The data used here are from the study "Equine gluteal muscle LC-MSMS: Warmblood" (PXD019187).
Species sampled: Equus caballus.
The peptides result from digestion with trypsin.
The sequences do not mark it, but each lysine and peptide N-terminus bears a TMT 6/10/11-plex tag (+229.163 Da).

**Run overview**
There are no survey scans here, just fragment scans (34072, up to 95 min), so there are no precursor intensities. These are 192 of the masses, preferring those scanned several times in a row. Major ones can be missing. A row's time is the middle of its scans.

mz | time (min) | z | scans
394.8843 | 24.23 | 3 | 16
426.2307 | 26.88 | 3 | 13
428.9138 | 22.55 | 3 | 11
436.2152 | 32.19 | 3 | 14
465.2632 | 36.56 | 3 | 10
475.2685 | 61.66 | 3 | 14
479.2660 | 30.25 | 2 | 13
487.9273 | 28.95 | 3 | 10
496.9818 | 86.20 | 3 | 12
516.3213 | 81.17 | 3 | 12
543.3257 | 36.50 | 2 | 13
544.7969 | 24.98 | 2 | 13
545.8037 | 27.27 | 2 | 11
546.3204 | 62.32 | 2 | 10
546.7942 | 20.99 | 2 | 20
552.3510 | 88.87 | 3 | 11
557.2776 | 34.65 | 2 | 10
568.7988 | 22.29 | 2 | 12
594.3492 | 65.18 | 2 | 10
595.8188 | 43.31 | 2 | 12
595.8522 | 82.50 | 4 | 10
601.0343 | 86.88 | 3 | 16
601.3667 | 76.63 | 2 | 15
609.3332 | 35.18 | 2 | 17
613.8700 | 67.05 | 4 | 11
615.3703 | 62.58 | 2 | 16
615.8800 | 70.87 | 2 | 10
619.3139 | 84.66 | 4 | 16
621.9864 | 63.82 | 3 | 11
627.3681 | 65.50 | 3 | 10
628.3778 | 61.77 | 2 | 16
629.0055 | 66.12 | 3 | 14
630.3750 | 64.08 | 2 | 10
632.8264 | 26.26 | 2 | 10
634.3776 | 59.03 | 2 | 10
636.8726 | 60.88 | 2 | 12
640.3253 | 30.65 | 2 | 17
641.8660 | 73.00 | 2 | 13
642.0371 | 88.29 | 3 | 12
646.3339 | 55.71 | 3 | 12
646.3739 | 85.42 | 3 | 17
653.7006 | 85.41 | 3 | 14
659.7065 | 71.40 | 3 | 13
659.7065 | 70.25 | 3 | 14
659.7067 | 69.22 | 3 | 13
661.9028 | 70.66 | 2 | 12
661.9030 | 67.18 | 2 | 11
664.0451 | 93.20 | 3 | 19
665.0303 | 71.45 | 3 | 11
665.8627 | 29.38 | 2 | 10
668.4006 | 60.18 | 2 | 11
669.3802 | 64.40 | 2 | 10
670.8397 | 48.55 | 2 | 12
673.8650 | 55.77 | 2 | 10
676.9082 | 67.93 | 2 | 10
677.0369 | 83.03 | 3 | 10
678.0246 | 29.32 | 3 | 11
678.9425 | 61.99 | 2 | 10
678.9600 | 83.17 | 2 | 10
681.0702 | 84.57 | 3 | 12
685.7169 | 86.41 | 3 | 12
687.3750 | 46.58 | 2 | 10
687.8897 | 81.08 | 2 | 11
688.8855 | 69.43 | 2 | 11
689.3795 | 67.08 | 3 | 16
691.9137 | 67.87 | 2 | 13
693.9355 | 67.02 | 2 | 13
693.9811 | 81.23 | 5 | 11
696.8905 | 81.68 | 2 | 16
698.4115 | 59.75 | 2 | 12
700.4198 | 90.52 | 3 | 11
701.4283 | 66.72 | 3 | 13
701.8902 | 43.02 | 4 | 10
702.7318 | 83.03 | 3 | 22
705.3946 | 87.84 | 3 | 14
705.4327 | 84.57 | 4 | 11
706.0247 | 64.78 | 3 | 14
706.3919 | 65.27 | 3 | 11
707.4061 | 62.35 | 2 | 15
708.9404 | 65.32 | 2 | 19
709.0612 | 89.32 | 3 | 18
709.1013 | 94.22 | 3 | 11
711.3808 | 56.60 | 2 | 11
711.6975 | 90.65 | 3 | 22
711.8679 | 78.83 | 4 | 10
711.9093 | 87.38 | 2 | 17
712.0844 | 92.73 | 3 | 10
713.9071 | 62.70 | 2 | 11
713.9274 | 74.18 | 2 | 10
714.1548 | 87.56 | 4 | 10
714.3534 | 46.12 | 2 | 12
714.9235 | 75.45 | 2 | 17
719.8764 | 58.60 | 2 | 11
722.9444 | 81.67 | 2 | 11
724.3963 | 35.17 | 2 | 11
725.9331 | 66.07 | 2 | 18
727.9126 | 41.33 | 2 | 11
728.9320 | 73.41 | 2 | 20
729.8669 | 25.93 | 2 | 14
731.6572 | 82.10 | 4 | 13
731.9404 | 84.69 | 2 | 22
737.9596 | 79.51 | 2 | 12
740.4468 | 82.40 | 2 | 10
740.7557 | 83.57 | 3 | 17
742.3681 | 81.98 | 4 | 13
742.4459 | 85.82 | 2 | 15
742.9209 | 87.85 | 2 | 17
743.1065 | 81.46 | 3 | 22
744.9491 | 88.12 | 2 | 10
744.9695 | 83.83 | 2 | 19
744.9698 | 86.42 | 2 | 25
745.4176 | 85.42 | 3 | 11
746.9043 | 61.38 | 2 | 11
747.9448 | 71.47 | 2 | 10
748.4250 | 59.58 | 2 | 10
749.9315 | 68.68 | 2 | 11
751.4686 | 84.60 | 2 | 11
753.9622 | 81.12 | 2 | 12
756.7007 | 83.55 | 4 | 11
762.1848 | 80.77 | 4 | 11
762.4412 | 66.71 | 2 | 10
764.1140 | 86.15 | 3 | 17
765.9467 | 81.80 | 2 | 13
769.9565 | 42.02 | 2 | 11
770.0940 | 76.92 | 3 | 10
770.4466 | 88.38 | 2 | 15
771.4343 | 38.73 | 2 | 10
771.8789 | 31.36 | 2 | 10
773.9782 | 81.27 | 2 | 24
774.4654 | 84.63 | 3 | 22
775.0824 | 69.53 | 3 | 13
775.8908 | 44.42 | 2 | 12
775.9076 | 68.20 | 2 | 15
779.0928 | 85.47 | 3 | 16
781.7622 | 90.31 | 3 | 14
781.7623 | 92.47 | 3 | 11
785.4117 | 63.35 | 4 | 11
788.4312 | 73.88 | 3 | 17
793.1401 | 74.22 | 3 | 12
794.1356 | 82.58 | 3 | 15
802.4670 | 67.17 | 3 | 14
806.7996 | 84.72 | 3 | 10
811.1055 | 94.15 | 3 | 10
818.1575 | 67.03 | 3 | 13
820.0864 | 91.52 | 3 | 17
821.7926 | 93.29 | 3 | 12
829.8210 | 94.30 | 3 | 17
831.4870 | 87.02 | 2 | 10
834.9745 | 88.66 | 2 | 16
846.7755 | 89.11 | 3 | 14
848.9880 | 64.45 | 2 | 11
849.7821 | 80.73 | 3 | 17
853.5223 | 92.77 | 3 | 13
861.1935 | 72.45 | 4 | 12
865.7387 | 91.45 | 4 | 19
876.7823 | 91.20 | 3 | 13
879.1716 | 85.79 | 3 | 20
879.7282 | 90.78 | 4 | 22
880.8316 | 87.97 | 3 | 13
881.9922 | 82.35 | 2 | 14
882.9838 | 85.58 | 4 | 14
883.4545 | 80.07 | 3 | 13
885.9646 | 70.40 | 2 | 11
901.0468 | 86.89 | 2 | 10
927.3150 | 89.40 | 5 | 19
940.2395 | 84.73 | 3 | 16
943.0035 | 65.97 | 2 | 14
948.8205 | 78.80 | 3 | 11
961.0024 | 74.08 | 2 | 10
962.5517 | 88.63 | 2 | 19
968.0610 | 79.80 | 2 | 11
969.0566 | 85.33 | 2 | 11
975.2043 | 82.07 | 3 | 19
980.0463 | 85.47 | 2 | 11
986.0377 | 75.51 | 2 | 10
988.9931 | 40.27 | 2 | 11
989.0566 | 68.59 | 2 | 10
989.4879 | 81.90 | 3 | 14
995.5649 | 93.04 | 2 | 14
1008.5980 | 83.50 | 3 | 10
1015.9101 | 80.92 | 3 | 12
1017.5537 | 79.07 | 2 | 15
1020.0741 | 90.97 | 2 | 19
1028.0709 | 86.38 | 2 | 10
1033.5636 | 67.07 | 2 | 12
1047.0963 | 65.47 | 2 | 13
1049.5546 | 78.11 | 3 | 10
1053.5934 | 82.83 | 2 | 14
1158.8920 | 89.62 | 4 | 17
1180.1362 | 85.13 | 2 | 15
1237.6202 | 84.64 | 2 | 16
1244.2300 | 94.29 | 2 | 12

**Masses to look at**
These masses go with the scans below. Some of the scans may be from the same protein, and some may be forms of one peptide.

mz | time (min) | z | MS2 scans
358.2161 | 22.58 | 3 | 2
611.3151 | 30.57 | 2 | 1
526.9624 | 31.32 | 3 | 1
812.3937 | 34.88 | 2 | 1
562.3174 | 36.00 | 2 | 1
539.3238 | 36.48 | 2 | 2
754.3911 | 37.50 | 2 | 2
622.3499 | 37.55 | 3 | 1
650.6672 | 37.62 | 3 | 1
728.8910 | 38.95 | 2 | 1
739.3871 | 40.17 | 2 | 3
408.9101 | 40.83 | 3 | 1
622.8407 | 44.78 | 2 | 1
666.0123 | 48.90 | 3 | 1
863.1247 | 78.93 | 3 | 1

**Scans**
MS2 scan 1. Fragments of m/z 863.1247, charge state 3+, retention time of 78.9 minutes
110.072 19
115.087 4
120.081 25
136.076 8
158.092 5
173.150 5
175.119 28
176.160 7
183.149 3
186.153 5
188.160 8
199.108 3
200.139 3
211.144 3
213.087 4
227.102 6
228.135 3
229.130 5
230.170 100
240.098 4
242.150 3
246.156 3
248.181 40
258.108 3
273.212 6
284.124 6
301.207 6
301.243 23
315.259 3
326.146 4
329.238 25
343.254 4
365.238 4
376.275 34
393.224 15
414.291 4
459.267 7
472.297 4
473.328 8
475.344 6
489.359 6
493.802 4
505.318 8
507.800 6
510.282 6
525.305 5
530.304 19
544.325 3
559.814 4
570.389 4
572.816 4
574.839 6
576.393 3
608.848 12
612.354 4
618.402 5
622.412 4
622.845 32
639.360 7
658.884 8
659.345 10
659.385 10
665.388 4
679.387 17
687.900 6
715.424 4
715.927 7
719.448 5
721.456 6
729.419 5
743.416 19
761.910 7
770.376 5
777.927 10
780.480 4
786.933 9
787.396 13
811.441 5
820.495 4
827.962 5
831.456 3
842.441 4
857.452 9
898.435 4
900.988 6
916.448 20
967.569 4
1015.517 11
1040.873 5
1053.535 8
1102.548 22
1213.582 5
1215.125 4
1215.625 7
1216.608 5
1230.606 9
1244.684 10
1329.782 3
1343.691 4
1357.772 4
Candidate peptides:
  ALRPAFETELQSVEQEAGGVAR (0.99)
Peak assignments: {"230.17": "whole tag", "622.85": "b9++", "175.12": "y1", "120.08": "imm(F)", "1102.55": "y11", "916.45": "y9", "743.42": "b11++", "530.30": "y6", "679.39": "b10++", "1015.52": "y10", "777.93": "b12-H2O++", "1244.68": "b9", "659.35": "y7", "857.45": "precursor-NH3+++", "1230.61": "y12", "786.93": "b12++", "459.27": "y5", "900.99": "b14++", "301.21": "b1", "721.46": "b5-NH3", "507.80": "b7++", "273.21": "a1", "158.09": "y1-NH3", "229.13": "y2-NH3", "770.38": "y8-NH3", "1213.58": "y12-NH3", "1343.69": "y13", "1357.77": "b10", "898.44": "y9-H2O", "240.10": "int EAG-H2O", "414.29": "b2", "570.39": "b3", "258.11": "int EAG", "246.16": "y2", "228.14": "int GVA"}

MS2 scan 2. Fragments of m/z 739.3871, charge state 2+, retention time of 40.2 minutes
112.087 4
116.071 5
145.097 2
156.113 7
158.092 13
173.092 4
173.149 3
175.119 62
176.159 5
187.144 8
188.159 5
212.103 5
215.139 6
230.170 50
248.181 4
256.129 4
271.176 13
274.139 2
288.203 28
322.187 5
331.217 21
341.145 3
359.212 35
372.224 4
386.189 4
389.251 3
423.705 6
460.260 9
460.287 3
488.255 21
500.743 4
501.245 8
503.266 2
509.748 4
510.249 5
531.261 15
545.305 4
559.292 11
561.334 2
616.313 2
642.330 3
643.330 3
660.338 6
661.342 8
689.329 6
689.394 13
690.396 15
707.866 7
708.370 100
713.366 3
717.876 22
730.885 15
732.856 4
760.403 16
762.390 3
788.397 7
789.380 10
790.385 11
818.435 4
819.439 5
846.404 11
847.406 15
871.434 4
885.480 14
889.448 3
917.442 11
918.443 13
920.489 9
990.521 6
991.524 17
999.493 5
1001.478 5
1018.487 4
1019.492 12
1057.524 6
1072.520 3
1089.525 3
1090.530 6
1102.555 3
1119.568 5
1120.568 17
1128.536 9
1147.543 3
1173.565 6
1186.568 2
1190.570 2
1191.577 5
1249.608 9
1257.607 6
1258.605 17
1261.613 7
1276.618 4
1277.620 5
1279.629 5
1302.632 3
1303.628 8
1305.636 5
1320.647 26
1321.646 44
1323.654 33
Candidate peptides:
  EEATEGATATLR (0.99)
Peak assignments: {"175.12": "y1", "230.17": "whole tag", "359.21": "b1", "288.20": "y2", "488.26": "b2", "331.22": "a1", "689.39": "y7", "271.18": "y2-NH3", "918.44": "b7 M+1", "158.09": "y1-NH3", "917.44": "b7", "559.29": "b3", "846.40": "b6", "789.38": "b5", "460.26": "a2", "660.34": "b4", "990.52": "y10", "1119.57": "y11", "256.13": "int TAT-H2O", "372.22": "y3-NH3", "112.09": "imm(R-NH3)", "1018.49": "b8", "818.44": "y8", "1089.53": "b9", "460.29": "y4", "889.45": "a7", "642.33": "b4-H2O", "389.25": "y3", "561.33": "y5", "274.14": "int TAT", "1190.57": "b10"}

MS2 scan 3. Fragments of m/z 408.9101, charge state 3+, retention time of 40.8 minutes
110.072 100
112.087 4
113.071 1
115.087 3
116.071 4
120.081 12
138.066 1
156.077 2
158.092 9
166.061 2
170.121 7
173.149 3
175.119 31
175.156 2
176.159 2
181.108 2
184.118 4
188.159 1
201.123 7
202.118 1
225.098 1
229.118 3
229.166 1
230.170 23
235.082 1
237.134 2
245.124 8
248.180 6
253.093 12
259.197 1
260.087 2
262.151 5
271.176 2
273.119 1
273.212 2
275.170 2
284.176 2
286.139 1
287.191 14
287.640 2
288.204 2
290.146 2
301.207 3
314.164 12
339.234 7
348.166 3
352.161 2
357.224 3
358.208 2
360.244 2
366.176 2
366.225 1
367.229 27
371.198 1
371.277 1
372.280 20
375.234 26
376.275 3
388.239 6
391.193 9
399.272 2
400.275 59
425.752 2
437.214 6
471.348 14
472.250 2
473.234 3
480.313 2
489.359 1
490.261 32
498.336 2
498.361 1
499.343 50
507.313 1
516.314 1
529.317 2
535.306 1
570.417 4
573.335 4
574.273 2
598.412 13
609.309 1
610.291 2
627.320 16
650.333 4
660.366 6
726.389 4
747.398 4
Candidate peptides:
  GLVVHDLSR (0.99)
Peak assignments: {"110.07": "imm(H)", "400.28": "b2", "499.34": "b3", "490.26": "y4", "175.12": "y1", "375.23": "y3", "230.17": "whole tag", "372.28": "a2", "627.32": "y5", "287.19": "b1", "471.35": "a3", "598.41": "b4", "314.16": "y5++", "253.09": "int HD", "158.09": "y1-NH3", "245.12": "y2-NH3", "201.12": "int LS", "262.15": "y2", "570.42": "a4", "112.09": "imm(R-NH3)", "726.39": "y6", "229.12": "int DL", "357.22": "y3-H2O", "473.23": "y4-NH3", "425.75": "b6++", "366.18": "int HDL", "237.13": "int VH", "352.16": "int VHD", "358.21": "y3-NH3", "610.29": "y5-NH3", "472.25": "y4-H2O", "259.20": "a1", "225.10": "int HD-CO", "609.31": "y5-H2O"}

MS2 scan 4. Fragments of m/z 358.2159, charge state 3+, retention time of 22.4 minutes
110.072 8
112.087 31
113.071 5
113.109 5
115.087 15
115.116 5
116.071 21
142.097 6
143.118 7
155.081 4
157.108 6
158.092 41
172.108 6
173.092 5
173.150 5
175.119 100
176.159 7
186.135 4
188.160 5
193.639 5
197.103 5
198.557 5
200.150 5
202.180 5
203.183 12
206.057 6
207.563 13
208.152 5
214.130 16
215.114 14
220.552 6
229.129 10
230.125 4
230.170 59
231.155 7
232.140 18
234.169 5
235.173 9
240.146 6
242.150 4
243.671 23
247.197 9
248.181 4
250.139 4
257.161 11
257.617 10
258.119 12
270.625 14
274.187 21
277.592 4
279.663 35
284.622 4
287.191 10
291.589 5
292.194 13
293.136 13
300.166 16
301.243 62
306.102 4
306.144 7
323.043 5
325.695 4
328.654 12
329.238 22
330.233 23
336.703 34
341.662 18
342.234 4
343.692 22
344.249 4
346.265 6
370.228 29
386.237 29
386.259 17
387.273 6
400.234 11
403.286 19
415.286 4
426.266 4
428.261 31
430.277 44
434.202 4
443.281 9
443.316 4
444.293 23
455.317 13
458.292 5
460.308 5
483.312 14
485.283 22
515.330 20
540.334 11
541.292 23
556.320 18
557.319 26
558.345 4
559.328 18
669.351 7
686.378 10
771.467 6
Candidate peptides:
  RGDAGIVR (0.99)
Peak assignments: {"175.12": "y1", "230.17": "whole tag", "158.09": "y1-NH3", "279.66": "b3++", "112.09": "imm(R-NH3)", "444.29": "y4", "541.29": "b3-NH3", "343.69": "b5++", "274.19": "y2", "515.33": "y5", "257.16": "y2-NH3", "400.23": "b6++", "686.38": "b5", "669.35": "b5-NH3", "387.27": "y3", "157.11": "y1-H2O", "193.64": "b1++", "242.15": "int AGI", "426.27": "b2-NH3"}

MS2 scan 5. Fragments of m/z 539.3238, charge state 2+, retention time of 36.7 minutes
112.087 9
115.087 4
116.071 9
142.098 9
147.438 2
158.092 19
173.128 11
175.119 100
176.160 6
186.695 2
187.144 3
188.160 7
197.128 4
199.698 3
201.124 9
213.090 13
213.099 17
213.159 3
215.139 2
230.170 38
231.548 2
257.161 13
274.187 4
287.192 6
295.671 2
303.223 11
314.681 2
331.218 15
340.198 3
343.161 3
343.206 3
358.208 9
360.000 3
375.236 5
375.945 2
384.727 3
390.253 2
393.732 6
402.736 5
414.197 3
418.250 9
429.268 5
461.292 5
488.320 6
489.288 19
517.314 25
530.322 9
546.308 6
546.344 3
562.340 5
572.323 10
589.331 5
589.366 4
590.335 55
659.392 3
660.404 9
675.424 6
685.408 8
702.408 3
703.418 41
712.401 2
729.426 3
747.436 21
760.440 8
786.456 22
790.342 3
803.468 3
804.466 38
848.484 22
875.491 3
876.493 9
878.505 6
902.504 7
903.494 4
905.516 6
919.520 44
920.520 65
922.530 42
Candidate peptides:
  TSATLTVR (0.99)
Peak assignments: {"175.12": "y1", "590.34": "b4", "703.42": "b5", "230.17": "whole tag", "804.47": "b6", "786.46": "b6-H2O", "747.44": "y7", "489.29": "b3", "158.09": "y1-NH3", "331.22": "b1", "257.16": "y2-NH3", "173.13": "int TV-CO", "303.22": "a1", "572.32": "b4-H2O", "358.21": "y3-NH3", "112.09": "imm(R-NH3)", "201.12": "int TV", "530.32": "precursor-H2O++", "660.40": "y6", "418.25": "b2", "685.41": "b5-H2O", "488.32": "y4", "675.42": "a5", "562.34": "a4", "461.29": "a3", "375.24": "y3", "274.19": "y2", "197.13": "int TL-H2O", "589.37": "y5", "729.43": "y7-H2O", "187.14": "int TL-CO", "215.14": "int TL", "390.25": "a2"}

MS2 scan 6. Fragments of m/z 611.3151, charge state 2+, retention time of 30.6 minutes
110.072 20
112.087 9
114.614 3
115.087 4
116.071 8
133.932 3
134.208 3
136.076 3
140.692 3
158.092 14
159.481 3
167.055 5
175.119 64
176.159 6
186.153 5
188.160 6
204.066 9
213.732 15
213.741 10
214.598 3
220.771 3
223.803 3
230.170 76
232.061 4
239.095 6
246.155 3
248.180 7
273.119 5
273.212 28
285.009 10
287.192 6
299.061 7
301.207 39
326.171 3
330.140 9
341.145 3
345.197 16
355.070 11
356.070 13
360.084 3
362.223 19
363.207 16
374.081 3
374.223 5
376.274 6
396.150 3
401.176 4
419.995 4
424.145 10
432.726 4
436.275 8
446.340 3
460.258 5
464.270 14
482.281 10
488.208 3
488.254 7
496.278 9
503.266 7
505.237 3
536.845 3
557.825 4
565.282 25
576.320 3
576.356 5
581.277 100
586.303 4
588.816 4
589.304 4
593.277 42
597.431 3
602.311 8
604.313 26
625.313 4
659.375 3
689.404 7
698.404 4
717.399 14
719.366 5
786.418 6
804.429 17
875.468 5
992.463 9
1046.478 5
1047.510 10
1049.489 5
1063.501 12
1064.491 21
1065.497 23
Candidate peptides:
  GSETLSAGDR (0.99)
Peak assignments: {"230.17": "whole tag", "175.12": "y1", "604.31": "b4", "804.43": "b6", "717.40": "b5", "158.09": "y1-NH3", "1047.51": "b9", "330.14": "y3-NH3", "112.09": "imm(R-NH3)", "602.31": "precursor-H2O++", "689.40": "a5", "503.27": "b3", "786.42": "b6-H2O", "287.19": "b1", "719.37": "y7", "374.22": "b2", "875.47": "b7", "273.12": "y2-NH3", "586.30": "b4-H2O", "401.18": "y4-NH3", "488.21": "y5-NH3", "576.32": "a4", "505.24": "y5"}

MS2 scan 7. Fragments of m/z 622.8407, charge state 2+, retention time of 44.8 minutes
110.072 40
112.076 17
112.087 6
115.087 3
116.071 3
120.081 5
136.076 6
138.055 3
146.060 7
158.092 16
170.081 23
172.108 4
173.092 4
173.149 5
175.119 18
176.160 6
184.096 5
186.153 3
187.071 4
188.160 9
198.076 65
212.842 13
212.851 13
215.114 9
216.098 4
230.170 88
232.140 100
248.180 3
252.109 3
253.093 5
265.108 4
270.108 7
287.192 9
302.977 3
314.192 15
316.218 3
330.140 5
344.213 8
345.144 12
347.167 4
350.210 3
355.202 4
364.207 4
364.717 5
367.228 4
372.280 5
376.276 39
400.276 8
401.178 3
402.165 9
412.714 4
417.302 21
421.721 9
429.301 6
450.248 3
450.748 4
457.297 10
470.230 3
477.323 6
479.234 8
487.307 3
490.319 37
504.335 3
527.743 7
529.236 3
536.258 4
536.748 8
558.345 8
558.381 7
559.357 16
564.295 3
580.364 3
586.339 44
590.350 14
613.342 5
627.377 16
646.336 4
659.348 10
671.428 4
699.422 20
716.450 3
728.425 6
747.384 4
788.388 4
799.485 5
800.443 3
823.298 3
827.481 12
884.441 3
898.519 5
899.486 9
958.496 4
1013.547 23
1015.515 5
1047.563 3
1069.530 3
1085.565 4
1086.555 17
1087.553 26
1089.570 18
Candidate peptides:
  GGLELQADGR (0.99)
Peak assignments: {"232.14": "y2", "230.17": "whole tag", "586.34": "b4", "1013.55": "b8", "699.42": "b5", "175.12": "y1", "158.09": "y1-NH3", "827.48": "b6", "457.30": "b3", "659.35": "y6", "215.11": "y2-NH3", "287.19": "b1", "558.35": "a4", "344.21": "b2", "429.30": "a3", "112.09": "imm(R-NH3)", "330.14": "y3-NH3", "799.49": "a6", "898.52": "b7", "671.43": "a5", "347.17": "y3", "788.39": "y7", "958.50": "y9", "884.44": "y8-NH3", "316.22": "a2", "401.18": "y4-NH3", "529.24": "y5-NH3"}

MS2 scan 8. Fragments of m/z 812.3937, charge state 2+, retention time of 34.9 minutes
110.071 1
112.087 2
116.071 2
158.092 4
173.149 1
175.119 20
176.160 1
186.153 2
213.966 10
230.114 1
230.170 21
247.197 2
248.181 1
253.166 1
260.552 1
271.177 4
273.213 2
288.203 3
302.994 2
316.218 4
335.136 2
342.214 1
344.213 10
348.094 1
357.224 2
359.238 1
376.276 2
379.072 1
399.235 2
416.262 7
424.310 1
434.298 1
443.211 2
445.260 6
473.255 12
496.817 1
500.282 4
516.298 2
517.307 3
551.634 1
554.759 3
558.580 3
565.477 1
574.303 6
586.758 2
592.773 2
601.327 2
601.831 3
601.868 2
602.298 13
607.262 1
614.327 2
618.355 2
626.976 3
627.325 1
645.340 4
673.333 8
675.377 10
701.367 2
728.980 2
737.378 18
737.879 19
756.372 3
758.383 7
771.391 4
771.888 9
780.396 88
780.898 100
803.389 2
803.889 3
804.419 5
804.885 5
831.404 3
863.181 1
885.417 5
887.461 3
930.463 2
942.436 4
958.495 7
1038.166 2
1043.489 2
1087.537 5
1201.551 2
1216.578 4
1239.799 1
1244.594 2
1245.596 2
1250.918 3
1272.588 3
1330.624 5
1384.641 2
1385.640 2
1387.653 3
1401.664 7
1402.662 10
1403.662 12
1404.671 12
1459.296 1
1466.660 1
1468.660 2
Candidate peptides:
  NEEAM(ox)EGTTGALR (0.99)
Peak assignments: {"780.90": "precursor-CH4SO++ M+1", "780.40": "precursor-CH4SO++", "230.17": "whole tag", "175.12": "y1", "602.30": "b3", "473.26": "b2", "344.21": "b1", "675.38": "y7", "673.33": "b4", "416.26": "y4", "958.50": "y10-CH4SO", "574.30": "a3", "445.26": "a2", "885.42": "b6-CH4SO", "1087.54": "y11-CH4SO", "804.42": "y8", "158.09": "y1-NH3", "1216.58": "y12-CH4SO", "316.22": "a1", "645.34": "a4", "942.44": "b7-CH4SO", "271.18": "y2-NH3", "500.28": "y5-NH3", "756.37": "b5-CH4SO", "517.31": "y5", "1272.59": "b11-CH4SO", "803.89": "precursor-NH3++", "288.20": "y2", "887.46": "y9-CH4SO", "618.36": "y6", "1201.55": "b10-CH4SO", "399.24": "y4-NH3", "803.39": "precursor-H2O++", "601.33": "y6-NH3", "1043.49": "b8-CH4SO", "112.09": "imm(R-NH3)", "342.21": "y3-NH3", "230.11": "int TGA", "359.24": "y3"}

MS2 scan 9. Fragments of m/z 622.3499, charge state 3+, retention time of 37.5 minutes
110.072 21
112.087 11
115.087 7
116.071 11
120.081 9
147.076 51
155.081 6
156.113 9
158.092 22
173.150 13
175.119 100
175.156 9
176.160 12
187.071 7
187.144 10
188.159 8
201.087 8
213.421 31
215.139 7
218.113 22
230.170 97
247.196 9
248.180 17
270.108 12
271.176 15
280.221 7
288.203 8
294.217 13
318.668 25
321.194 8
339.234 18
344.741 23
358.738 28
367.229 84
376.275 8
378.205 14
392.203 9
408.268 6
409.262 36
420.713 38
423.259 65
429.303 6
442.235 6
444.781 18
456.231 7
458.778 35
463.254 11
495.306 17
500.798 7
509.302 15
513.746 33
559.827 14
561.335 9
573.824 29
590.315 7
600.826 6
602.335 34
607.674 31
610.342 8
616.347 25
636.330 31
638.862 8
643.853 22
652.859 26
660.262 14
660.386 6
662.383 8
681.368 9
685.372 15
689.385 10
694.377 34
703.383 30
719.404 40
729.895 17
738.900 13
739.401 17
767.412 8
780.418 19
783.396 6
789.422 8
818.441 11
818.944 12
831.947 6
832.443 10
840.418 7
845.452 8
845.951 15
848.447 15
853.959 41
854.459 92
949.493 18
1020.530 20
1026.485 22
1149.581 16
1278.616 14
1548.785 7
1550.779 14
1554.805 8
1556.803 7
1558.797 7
Candidate peptides:
  KEEATEGTTATLR (0.99)
Peak assignments: {"175.12": "y1", "230.17": "whole tag", "423.26": "b3++", "719.40": "y7", "458.78": "b4++", "602.34": "b7++", "694.38": "b9-H2O++", "703.38": "b9++", "573.82": "b6++", "358.74": "b2++", "652.86": "b8++", "616.35": "precursor-H2O+++", "643.85": "b8-H2O++", "158.09": "y1-NH3", "1020.53": "y10", "780.42": "b11-H2O++", "949.49": "y9", "729.90": "b10-H2O++", "739.40": "b10++ M+1", "1149.58": "y11", "848.45": "y8", "509.30": "b5++", "271.18": "y2-NH3", "1278.62": "y12", "294.22": "b1++", "738.90": "b10++", "112.09": "imm(R-NH3)", "561.34": "y5", "789.42": "b11++", "288.20": "y2", "662.38": "y6"}

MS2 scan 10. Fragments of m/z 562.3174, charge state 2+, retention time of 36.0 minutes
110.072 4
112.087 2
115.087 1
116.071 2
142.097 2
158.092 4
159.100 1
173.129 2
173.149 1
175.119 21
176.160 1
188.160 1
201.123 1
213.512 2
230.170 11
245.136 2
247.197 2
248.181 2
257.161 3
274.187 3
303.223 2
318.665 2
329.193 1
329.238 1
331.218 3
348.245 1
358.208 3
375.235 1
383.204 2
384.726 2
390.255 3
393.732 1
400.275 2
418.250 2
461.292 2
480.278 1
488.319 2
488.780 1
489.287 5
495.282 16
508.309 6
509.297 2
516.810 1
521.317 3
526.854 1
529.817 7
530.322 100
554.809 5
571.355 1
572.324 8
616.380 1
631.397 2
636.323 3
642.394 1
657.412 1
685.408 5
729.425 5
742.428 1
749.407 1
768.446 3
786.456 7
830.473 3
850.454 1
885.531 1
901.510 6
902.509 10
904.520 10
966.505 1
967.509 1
Candidate peptides:
  TSAM(ox)LTVR (0.99)
Peak assignments: {"530.32": "precursor-CH4SO++", "175.12": "y1", "230.17": "whole tag", "572.32": "b4-CH4SO", "786.46": "b6-CH4SO", "685.41": "b5-CH4SO", "489.29": "b3", "729.43": "y7-CH4SO", "158.09": "y1-NH3", "331.22": "b1", "358.21": "y3-NH3", "274.19": "y2", "257.16": "y2-NH3", "636.32": "b4", "390.26": "a2", "303.22": "a1", "418.25": "b2", "112.09": "imm(R-NH3)", "461.29": "a3", "488.32": "y4", "642.39": "y6-CH4SO", "749.41": "b5", "375.24": "y3", "571.36": "y5-CH4SO", "850.45": "b6"}

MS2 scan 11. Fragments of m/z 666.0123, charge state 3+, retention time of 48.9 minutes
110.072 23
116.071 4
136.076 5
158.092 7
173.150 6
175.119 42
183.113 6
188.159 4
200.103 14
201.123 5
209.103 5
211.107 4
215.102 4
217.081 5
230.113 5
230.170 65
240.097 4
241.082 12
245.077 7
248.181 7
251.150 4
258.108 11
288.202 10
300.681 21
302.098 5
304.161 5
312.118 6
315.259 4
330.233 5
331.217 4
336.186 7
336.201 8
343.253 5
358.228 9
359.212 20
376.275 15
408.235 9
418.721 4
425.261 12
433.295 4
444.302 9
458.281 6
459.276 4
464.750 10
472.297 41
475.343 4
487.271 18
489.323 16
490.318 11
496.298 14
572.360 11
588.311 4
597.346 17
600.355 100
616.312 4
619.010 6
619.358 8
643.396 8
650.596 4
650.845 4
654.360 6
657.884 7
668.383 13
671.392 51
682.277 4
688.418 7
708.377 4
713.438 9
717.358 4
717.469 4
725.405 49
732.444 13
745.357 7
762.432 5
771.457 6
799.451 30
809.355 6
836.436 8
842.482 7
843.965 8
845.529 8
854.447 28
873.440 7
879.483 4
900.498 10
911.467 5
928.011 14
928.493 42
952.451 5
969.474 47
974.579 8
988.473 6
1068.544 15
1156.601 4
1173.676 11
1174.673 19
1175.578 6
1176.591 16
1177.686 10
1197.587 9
Candidate peptides:
  ELQAQEVDEGATAHLR (0.99)
Peak assignments: {"600.36": "b3", "230.17": "whole tag", "671.39": "b4", "725.41": "y7", "969.47": "y9", "175.12": "y1", "928.49": "b6", "472.30": "b2", "799.45": "b5", "854.45": "y8", "110.07": "imm(H)", "359.21": "b1", "597.35": "y5", "1068.54": "y10", "200.10": "int QA", "496.30": "y4", "668.38": "y6", "425.26": "y3", "572.36": "a3", "258.11": "int QE", "288.20": "y2", "900.50": "a6", "408.24": "y3-NH3", "1197.59": "y11", "444.30": "a2", "643.40": "a4", "836.44": "y8-H2O", "245.08": "int DE", "158.09": "y1-NH3", "771.46": "a5", "654.36": "b4-NH3", "911.47": "b15++", "302.10": "int DEG", "209.10": "int AH", "952.45": "y9-NH3", "230.11": "int GAT", "217.08": "int DE-CO", "215.10": "int VD", "331.22": "a1", "240.10": "int QE-H2O", "418.72": "y8-H2O++", "708.38": "y7-NH3", "251.15": "int HL"}

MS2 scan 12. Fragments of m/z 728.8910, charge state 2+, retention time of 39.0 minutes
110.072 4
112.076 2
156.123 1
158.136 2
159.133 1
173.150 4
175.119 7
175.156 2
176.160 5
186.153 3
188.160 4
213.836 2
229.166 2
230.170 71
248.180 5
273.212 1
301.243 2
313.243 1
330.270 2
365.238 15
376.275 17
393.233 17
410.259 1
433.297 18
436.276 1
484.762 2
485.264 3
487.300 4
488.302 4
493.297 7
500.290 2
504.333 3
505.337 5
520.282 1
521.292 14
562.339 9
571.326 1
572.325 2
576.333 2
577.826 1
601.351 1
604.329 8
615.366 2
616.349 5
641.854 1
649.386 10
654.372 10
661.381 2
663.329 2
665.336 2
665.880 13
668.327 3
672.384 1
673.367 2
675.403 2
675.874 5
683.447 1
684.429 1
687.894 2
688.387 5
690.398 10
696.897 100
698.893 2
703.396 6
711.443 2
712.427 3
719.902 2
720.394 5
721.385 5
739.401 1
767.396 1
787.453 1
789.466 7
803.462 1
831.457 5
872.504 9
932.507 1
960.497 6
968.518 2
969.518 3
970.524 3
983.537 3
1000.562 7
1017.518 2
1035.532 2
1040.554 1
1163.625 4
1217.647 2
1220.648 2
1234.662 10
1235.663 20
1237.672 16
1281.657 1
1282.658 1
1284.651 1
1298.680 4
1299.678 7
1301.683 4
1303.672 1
Candidate peptides:
  YQM(ox)VQEGK (0.99)
Peak assignments: {"696.90": "precursor-CH4SO++", "230.17": "whole tag", "433.30": "y2", "393.23": "b1", "376.28": "y1", "365.24": "a1", "521.29": "b2", "690.40": "y4", "872.50": "y6-CH4SO", "562.34": "y3", "604.33": "b3-CH4SO", "493.30": "a2", "789.47": "y5", "1000.56": "y7-CH4SO", "703.40": "b4-CH4SO", "960.50": "b6-CH4SO", "831.46": "b5-CH4SO", "668.33": "b3", "673.37": "y4-NH3", "1017.52": "b7-CH4SO", "739.40": "a4", "672.38": "y4-H2O", "767.40": "b4"}

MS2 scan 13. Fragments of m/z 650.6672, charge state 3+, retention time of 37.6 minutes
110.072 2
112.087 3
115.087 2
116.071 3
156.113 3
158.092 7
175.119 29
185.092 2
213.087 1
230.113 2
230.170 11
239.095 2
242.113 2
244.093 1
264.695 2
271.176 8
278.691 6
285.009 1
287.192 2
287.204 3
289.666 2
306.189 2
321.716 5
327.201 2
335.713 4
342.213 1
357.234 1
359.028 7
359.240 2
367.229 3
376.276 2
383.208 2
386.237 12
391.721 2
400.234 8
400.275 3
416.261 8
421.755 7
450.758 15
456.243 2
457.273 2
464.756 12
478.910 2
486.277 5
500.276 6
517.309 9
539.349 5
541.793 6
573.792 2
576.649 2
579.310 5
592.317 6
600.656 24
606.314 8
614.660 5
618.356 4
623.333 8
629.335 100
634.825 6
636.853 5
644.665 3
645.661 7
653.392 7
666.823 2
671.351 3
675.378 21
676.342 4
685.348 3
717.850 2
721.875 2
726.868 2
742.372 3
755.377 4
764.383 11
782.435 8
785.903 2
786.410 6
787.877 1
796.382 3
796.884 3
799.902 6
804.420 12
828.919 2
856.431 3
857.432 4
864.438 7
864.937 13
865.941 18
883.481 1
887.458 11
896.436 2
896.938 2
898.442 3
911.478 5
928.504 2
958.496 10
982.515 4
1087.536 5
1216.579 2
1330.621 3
Compared with scan 8, this peptide measures about 326.21 Da heavier. The peaks in common include scan 8's y1, y3, y4, y5, y6, y7 and y8. Shifted by that mass: that scan's b3 to 928.50 (b6 here).
Candidate peptides:
  GLRNEEAM(ox)EGTTGALR (0.99)
Peak assignments: {"629.34": "precursor-CH4SO+++", "175.12": "y1", "675.38": "y7", "464.76": "b6++", "804.42": "y8", "887.46": "y9-CH4SO", "230.17": "whole tag", "958.50": "y10-CH4SO", "517.31": "y5", "400.23": "b5++", "416.26": "y4", "782.44": "b5-NH3", "271.18": "y2-NH3", "653.39": "b4-NH3", "158.09": "y1-NH3", "278.69": "b3++", "500.28": "b7++", "786.41": "y8-H2O", "539.35": "b3-NH3", "1087.54": "y11-CH4SO", "911.48": "b6-NH3", "982.52": "b7-NH3", "618.36": "y6", "335.71": "b4++", "400.28": "b2", "796.88": "b13++ M+1", "112.09": "imm(R-NH3)", "796.38": "b13++", "644.67": "precursor-H2O+++", "1330.62": "y13-CH4SO", "666.82": "b10++", "1216.58": "y12-CH4SO", "391.72": "b5-NH3++", "287.19": "b1", "230.11": "int TGA", "456.24": "b6-NH3++", "573.79": "b8++", "359.24": "y3", "928.50": "b6", "327.20": "b4-NH3++", "342.21": "y3-NH3"}

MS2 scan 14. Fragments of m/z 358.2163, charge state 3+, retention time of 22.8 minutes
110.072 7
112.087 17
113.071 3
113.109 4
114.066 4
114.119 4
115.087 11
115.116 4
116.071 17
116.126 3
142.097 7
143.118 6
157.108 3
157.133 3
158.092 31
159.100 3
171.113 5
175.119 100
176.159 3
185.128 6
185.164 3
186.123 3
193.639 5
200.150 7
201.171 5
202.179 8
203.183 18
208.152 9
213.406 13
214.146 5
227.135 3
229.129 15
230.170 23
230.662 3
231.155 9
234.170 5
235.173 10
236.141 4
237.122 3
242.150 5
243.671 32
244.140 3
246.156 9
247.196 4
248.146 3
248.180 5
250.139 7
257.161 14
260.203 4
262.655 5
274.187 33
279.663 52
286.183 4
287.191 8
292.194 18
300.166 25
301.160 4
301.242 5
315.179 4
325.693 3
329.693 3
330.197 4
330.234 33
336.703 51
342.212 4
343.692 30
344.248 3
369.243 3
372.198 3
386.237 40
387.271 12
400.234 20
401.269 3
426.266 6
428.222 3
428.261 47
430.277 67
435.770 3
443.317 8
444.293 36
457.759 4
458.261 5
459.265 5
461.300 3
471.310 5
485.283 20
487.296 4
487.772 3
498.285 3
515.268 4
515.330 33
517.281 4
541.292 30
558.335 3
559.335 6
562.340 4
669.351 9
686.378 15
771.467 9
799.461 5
The same precursor as scan 4 and at about the same time. Recurring here: scan 4's b5, b5++, b6++, y1, y2, y3, y4 and y5.
Candidate peptides:
  RGDAGIVR (0.99)
Peak assignments: {"175.12": "y1", "279.66": "b3++", "444.29": "y4", "515.33": "y5", "274.19": "y2", "158.09": "y1-NH3", "541.29": "b3-NH3", "343.69": "b5++", "230.17": "whole tag", "400.23": "b6++", "112.09": "imm(R-NH3)", "686.38": "b5", "257.16": "y2-NH3", "387.27": "y3", "771.47": "a6", "669.35": "b5-NH3", "426.27": "b2-NH3", "193.64": "b1++", "799.46": "b6", "242.15": "int AGI", "315.18": "b4++", "157.11": "y1-H2O"}

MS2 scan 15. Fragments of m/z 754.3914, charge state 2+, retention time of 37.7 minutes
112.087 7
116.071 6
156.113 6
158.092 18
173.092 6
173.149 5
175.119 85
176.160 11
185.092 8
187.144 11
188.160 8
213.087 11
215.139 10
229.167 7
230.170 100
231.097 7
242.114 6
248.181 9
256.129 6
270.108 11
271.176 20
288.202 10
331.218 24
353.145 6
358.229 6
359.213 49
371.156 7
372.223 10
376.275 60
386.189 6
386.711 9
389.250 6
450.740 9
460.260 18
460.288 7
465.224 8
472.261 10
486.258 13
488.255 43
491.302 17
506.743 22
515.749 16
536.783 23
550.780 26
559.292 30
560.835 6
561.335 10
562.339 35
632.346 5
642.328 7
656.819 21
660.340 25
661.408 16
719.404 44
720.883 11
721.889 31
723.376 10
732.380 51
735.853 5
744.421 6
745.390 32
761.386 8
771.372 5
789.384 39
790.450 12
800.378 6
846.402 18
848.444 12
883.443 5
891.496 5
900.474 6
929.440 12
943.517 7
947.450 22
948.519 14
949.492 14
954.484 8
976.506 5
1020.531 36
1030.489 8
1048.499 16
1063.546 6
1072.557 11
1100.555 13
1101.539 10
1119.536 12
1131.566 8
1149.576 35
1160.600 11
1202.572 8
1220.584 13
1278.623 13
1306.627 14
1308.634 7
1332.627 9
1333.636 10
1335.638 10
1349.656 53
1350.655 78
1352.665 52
Against scan 9, this peptide measures about 357.26 Da lighter. Recurring here: that scan's y1, y2, y5, y7, y8, y9, y10 and y11.
Candidate peptides:
  EEATEGTTATLR (0.99)
Peak assignments: {"230.17": "whole tag", "175.12": "y1", "359.21": "b1", "719.40": "y7", "488.26": "b2", "789.38": "b5", "1020.53": "y10", "1149.58": "y11", "745.39": "precursor-H2O++", "559.29": "b3", "660.34": "b4", "331.22": "a1", "947.45": "b7", "271.18": "y2-NH3", "460.26": "a2", "158.09": "y1-NH3", "846.40": "b6", "1048.50": "b8", "949.49": "y9", "1220.58": "b10", "848.44": "y8", "929.44": "b7-H2O", "1119.54": "b9", "187.14": "int TL-CO", "213.09": "int TE-H2O", "215.14": "int TL", "288.20": "y2", "561.34": "y5", "372.22": "y3-NH3", "1131.57": "y11-H2O", "1202.57": "b10-H2O", "1030.49": "b8-H2O", "761.39": "a5", "642.33": "b4-H2O", "112.09": "imm(R-NH3)", "460.29": "y4", "231.10": "int TE", "173.09": "int AT", "389.25": "y3", "632.35": "a4", "771.37": "b5-H2O"}
Further peaks fit a co-eluting peptide: QREEQAEPDGTEVADK (3+), giving y1 376.28, y2 491.30, y3 562.34, y4 661.41, y5 790.45, y6 891.50, b5 900.47, y7 948.52, y8 1063.55, b7 1100.56, y9 1160.60

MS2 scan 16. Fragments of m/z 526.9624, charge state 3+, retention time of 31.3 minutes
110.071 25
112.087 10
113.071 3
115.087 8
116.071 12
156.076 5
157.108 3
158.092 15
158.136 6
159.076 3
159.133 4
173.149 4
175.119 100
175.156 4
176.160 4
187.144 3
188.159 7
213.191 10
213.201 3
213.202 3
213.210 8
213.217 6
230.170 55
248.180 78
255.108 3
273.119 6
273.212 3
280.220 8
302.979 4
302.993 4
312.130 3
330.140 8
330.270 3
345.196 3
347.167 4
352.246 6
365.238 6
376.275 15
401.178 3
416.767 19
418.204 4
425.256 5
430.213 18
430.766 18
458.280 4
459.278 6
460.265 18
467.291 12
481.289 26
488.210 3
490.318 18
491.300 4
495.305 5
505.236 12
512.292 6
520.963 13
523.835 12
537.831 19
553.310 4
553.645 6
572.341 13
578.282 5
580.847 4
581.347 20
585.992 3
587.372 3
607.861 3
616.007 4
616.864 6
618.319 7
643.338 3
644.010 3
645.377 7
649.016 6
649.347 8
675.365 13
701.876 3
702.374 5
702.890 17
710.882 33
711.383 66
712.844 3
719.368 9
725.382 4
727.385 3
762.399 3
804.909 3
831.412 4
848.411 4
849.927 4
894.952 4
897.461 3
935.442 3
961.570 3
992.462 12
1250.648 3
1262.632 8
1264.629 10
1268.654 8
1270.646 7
Against scan 6, this peptide measures about 357.25 Da heavier. Recurring here: scan 6's y1, y5 and y7. Shifted by that mass: scan 6's b4 to 961.57 (b5 here).
Candidate peptides:
  KGSETLSAGDR (0.99)
Peak assignments: {"175.12": "y1", "230.17": "whole tag", "481.29": "b5++", "581.35": "b7++", "537.83": "b6++", "430.77": "b4++", "702.89": "b10++", "158.09": "y1-NH3", "520.96": "precursor-H2O+++", "572.34": "b7-H2O++", "992.46": "y10", "505.24": "y5", "112.09": "imm(R-NH3)", "719.37": "y7", "330.14": "y3-NH3", "618.32": "y6", "645.38": "b9++", "273.12": "y2-NH3", "616.86": "b8++", "418.20": "y4", "347.17": "y3", "848.41": "y8", "607.86": "b8-H2O++", "157.11": "y1-H2O", "401.18": "y4-NH3", "961.57": "b5", "488.21": "y5-NH3", "935.44": "y9"}

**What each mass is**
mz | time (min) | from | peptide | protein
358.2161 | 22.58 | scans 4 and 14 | RGDAGIVR | OBSCN
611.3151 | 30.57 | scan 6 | GSETLSAGDR | OBSCN
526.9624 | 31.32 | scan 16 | KGSETLSAGDR | OBSCN
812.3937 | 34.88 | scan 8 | NEEAM(ox)EGTTGALR | OBSCN
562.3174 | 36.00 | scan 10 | TSAM(ox)LTVR | OBSCN
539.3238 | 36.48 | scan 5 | TSATLTVR | OBSCN
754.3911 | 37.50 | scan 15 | EEATEGTTATLR | OBSCN
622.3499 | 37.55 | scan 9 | KEEATEGTTATLR | OBSCN
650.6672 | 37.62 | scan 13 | GLRNEEAM(ox)EGTTGALR | OBSCN
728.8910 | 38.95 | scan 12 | YQM(ox)VQEGK | OBSCN
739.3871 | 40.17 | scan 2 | EEATEGATATLR | OBSCN
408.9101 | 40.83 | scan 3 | GLVVHDLSR | OBSCN
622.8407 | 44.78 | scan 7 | GGLELQADGR | OBSCN
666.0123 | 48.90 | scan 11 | ELQAQEVDEGATAHLR | OBSCN
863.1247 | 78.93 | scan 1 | ALRPAFETELQSVEQEAGGVAR | OBSCN

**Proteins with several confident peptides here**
- Scans 1, 2, 3, 4, 5, 6, 7, 8, 9, 10, 11, 12, 13, 14, 15 and 16: 15 peptides of Obscurin (OBSCN, A0A9L0SKN7). These scans cover residues 2858-2865, 2939-2947, 3588-3595, 3696-3707, 4223-4235, 4292-4299, 4484-4499, 4512-4522, 4954-4963, 5013-5028, 5053-5060 and 5094-5115 of its 8981 residues.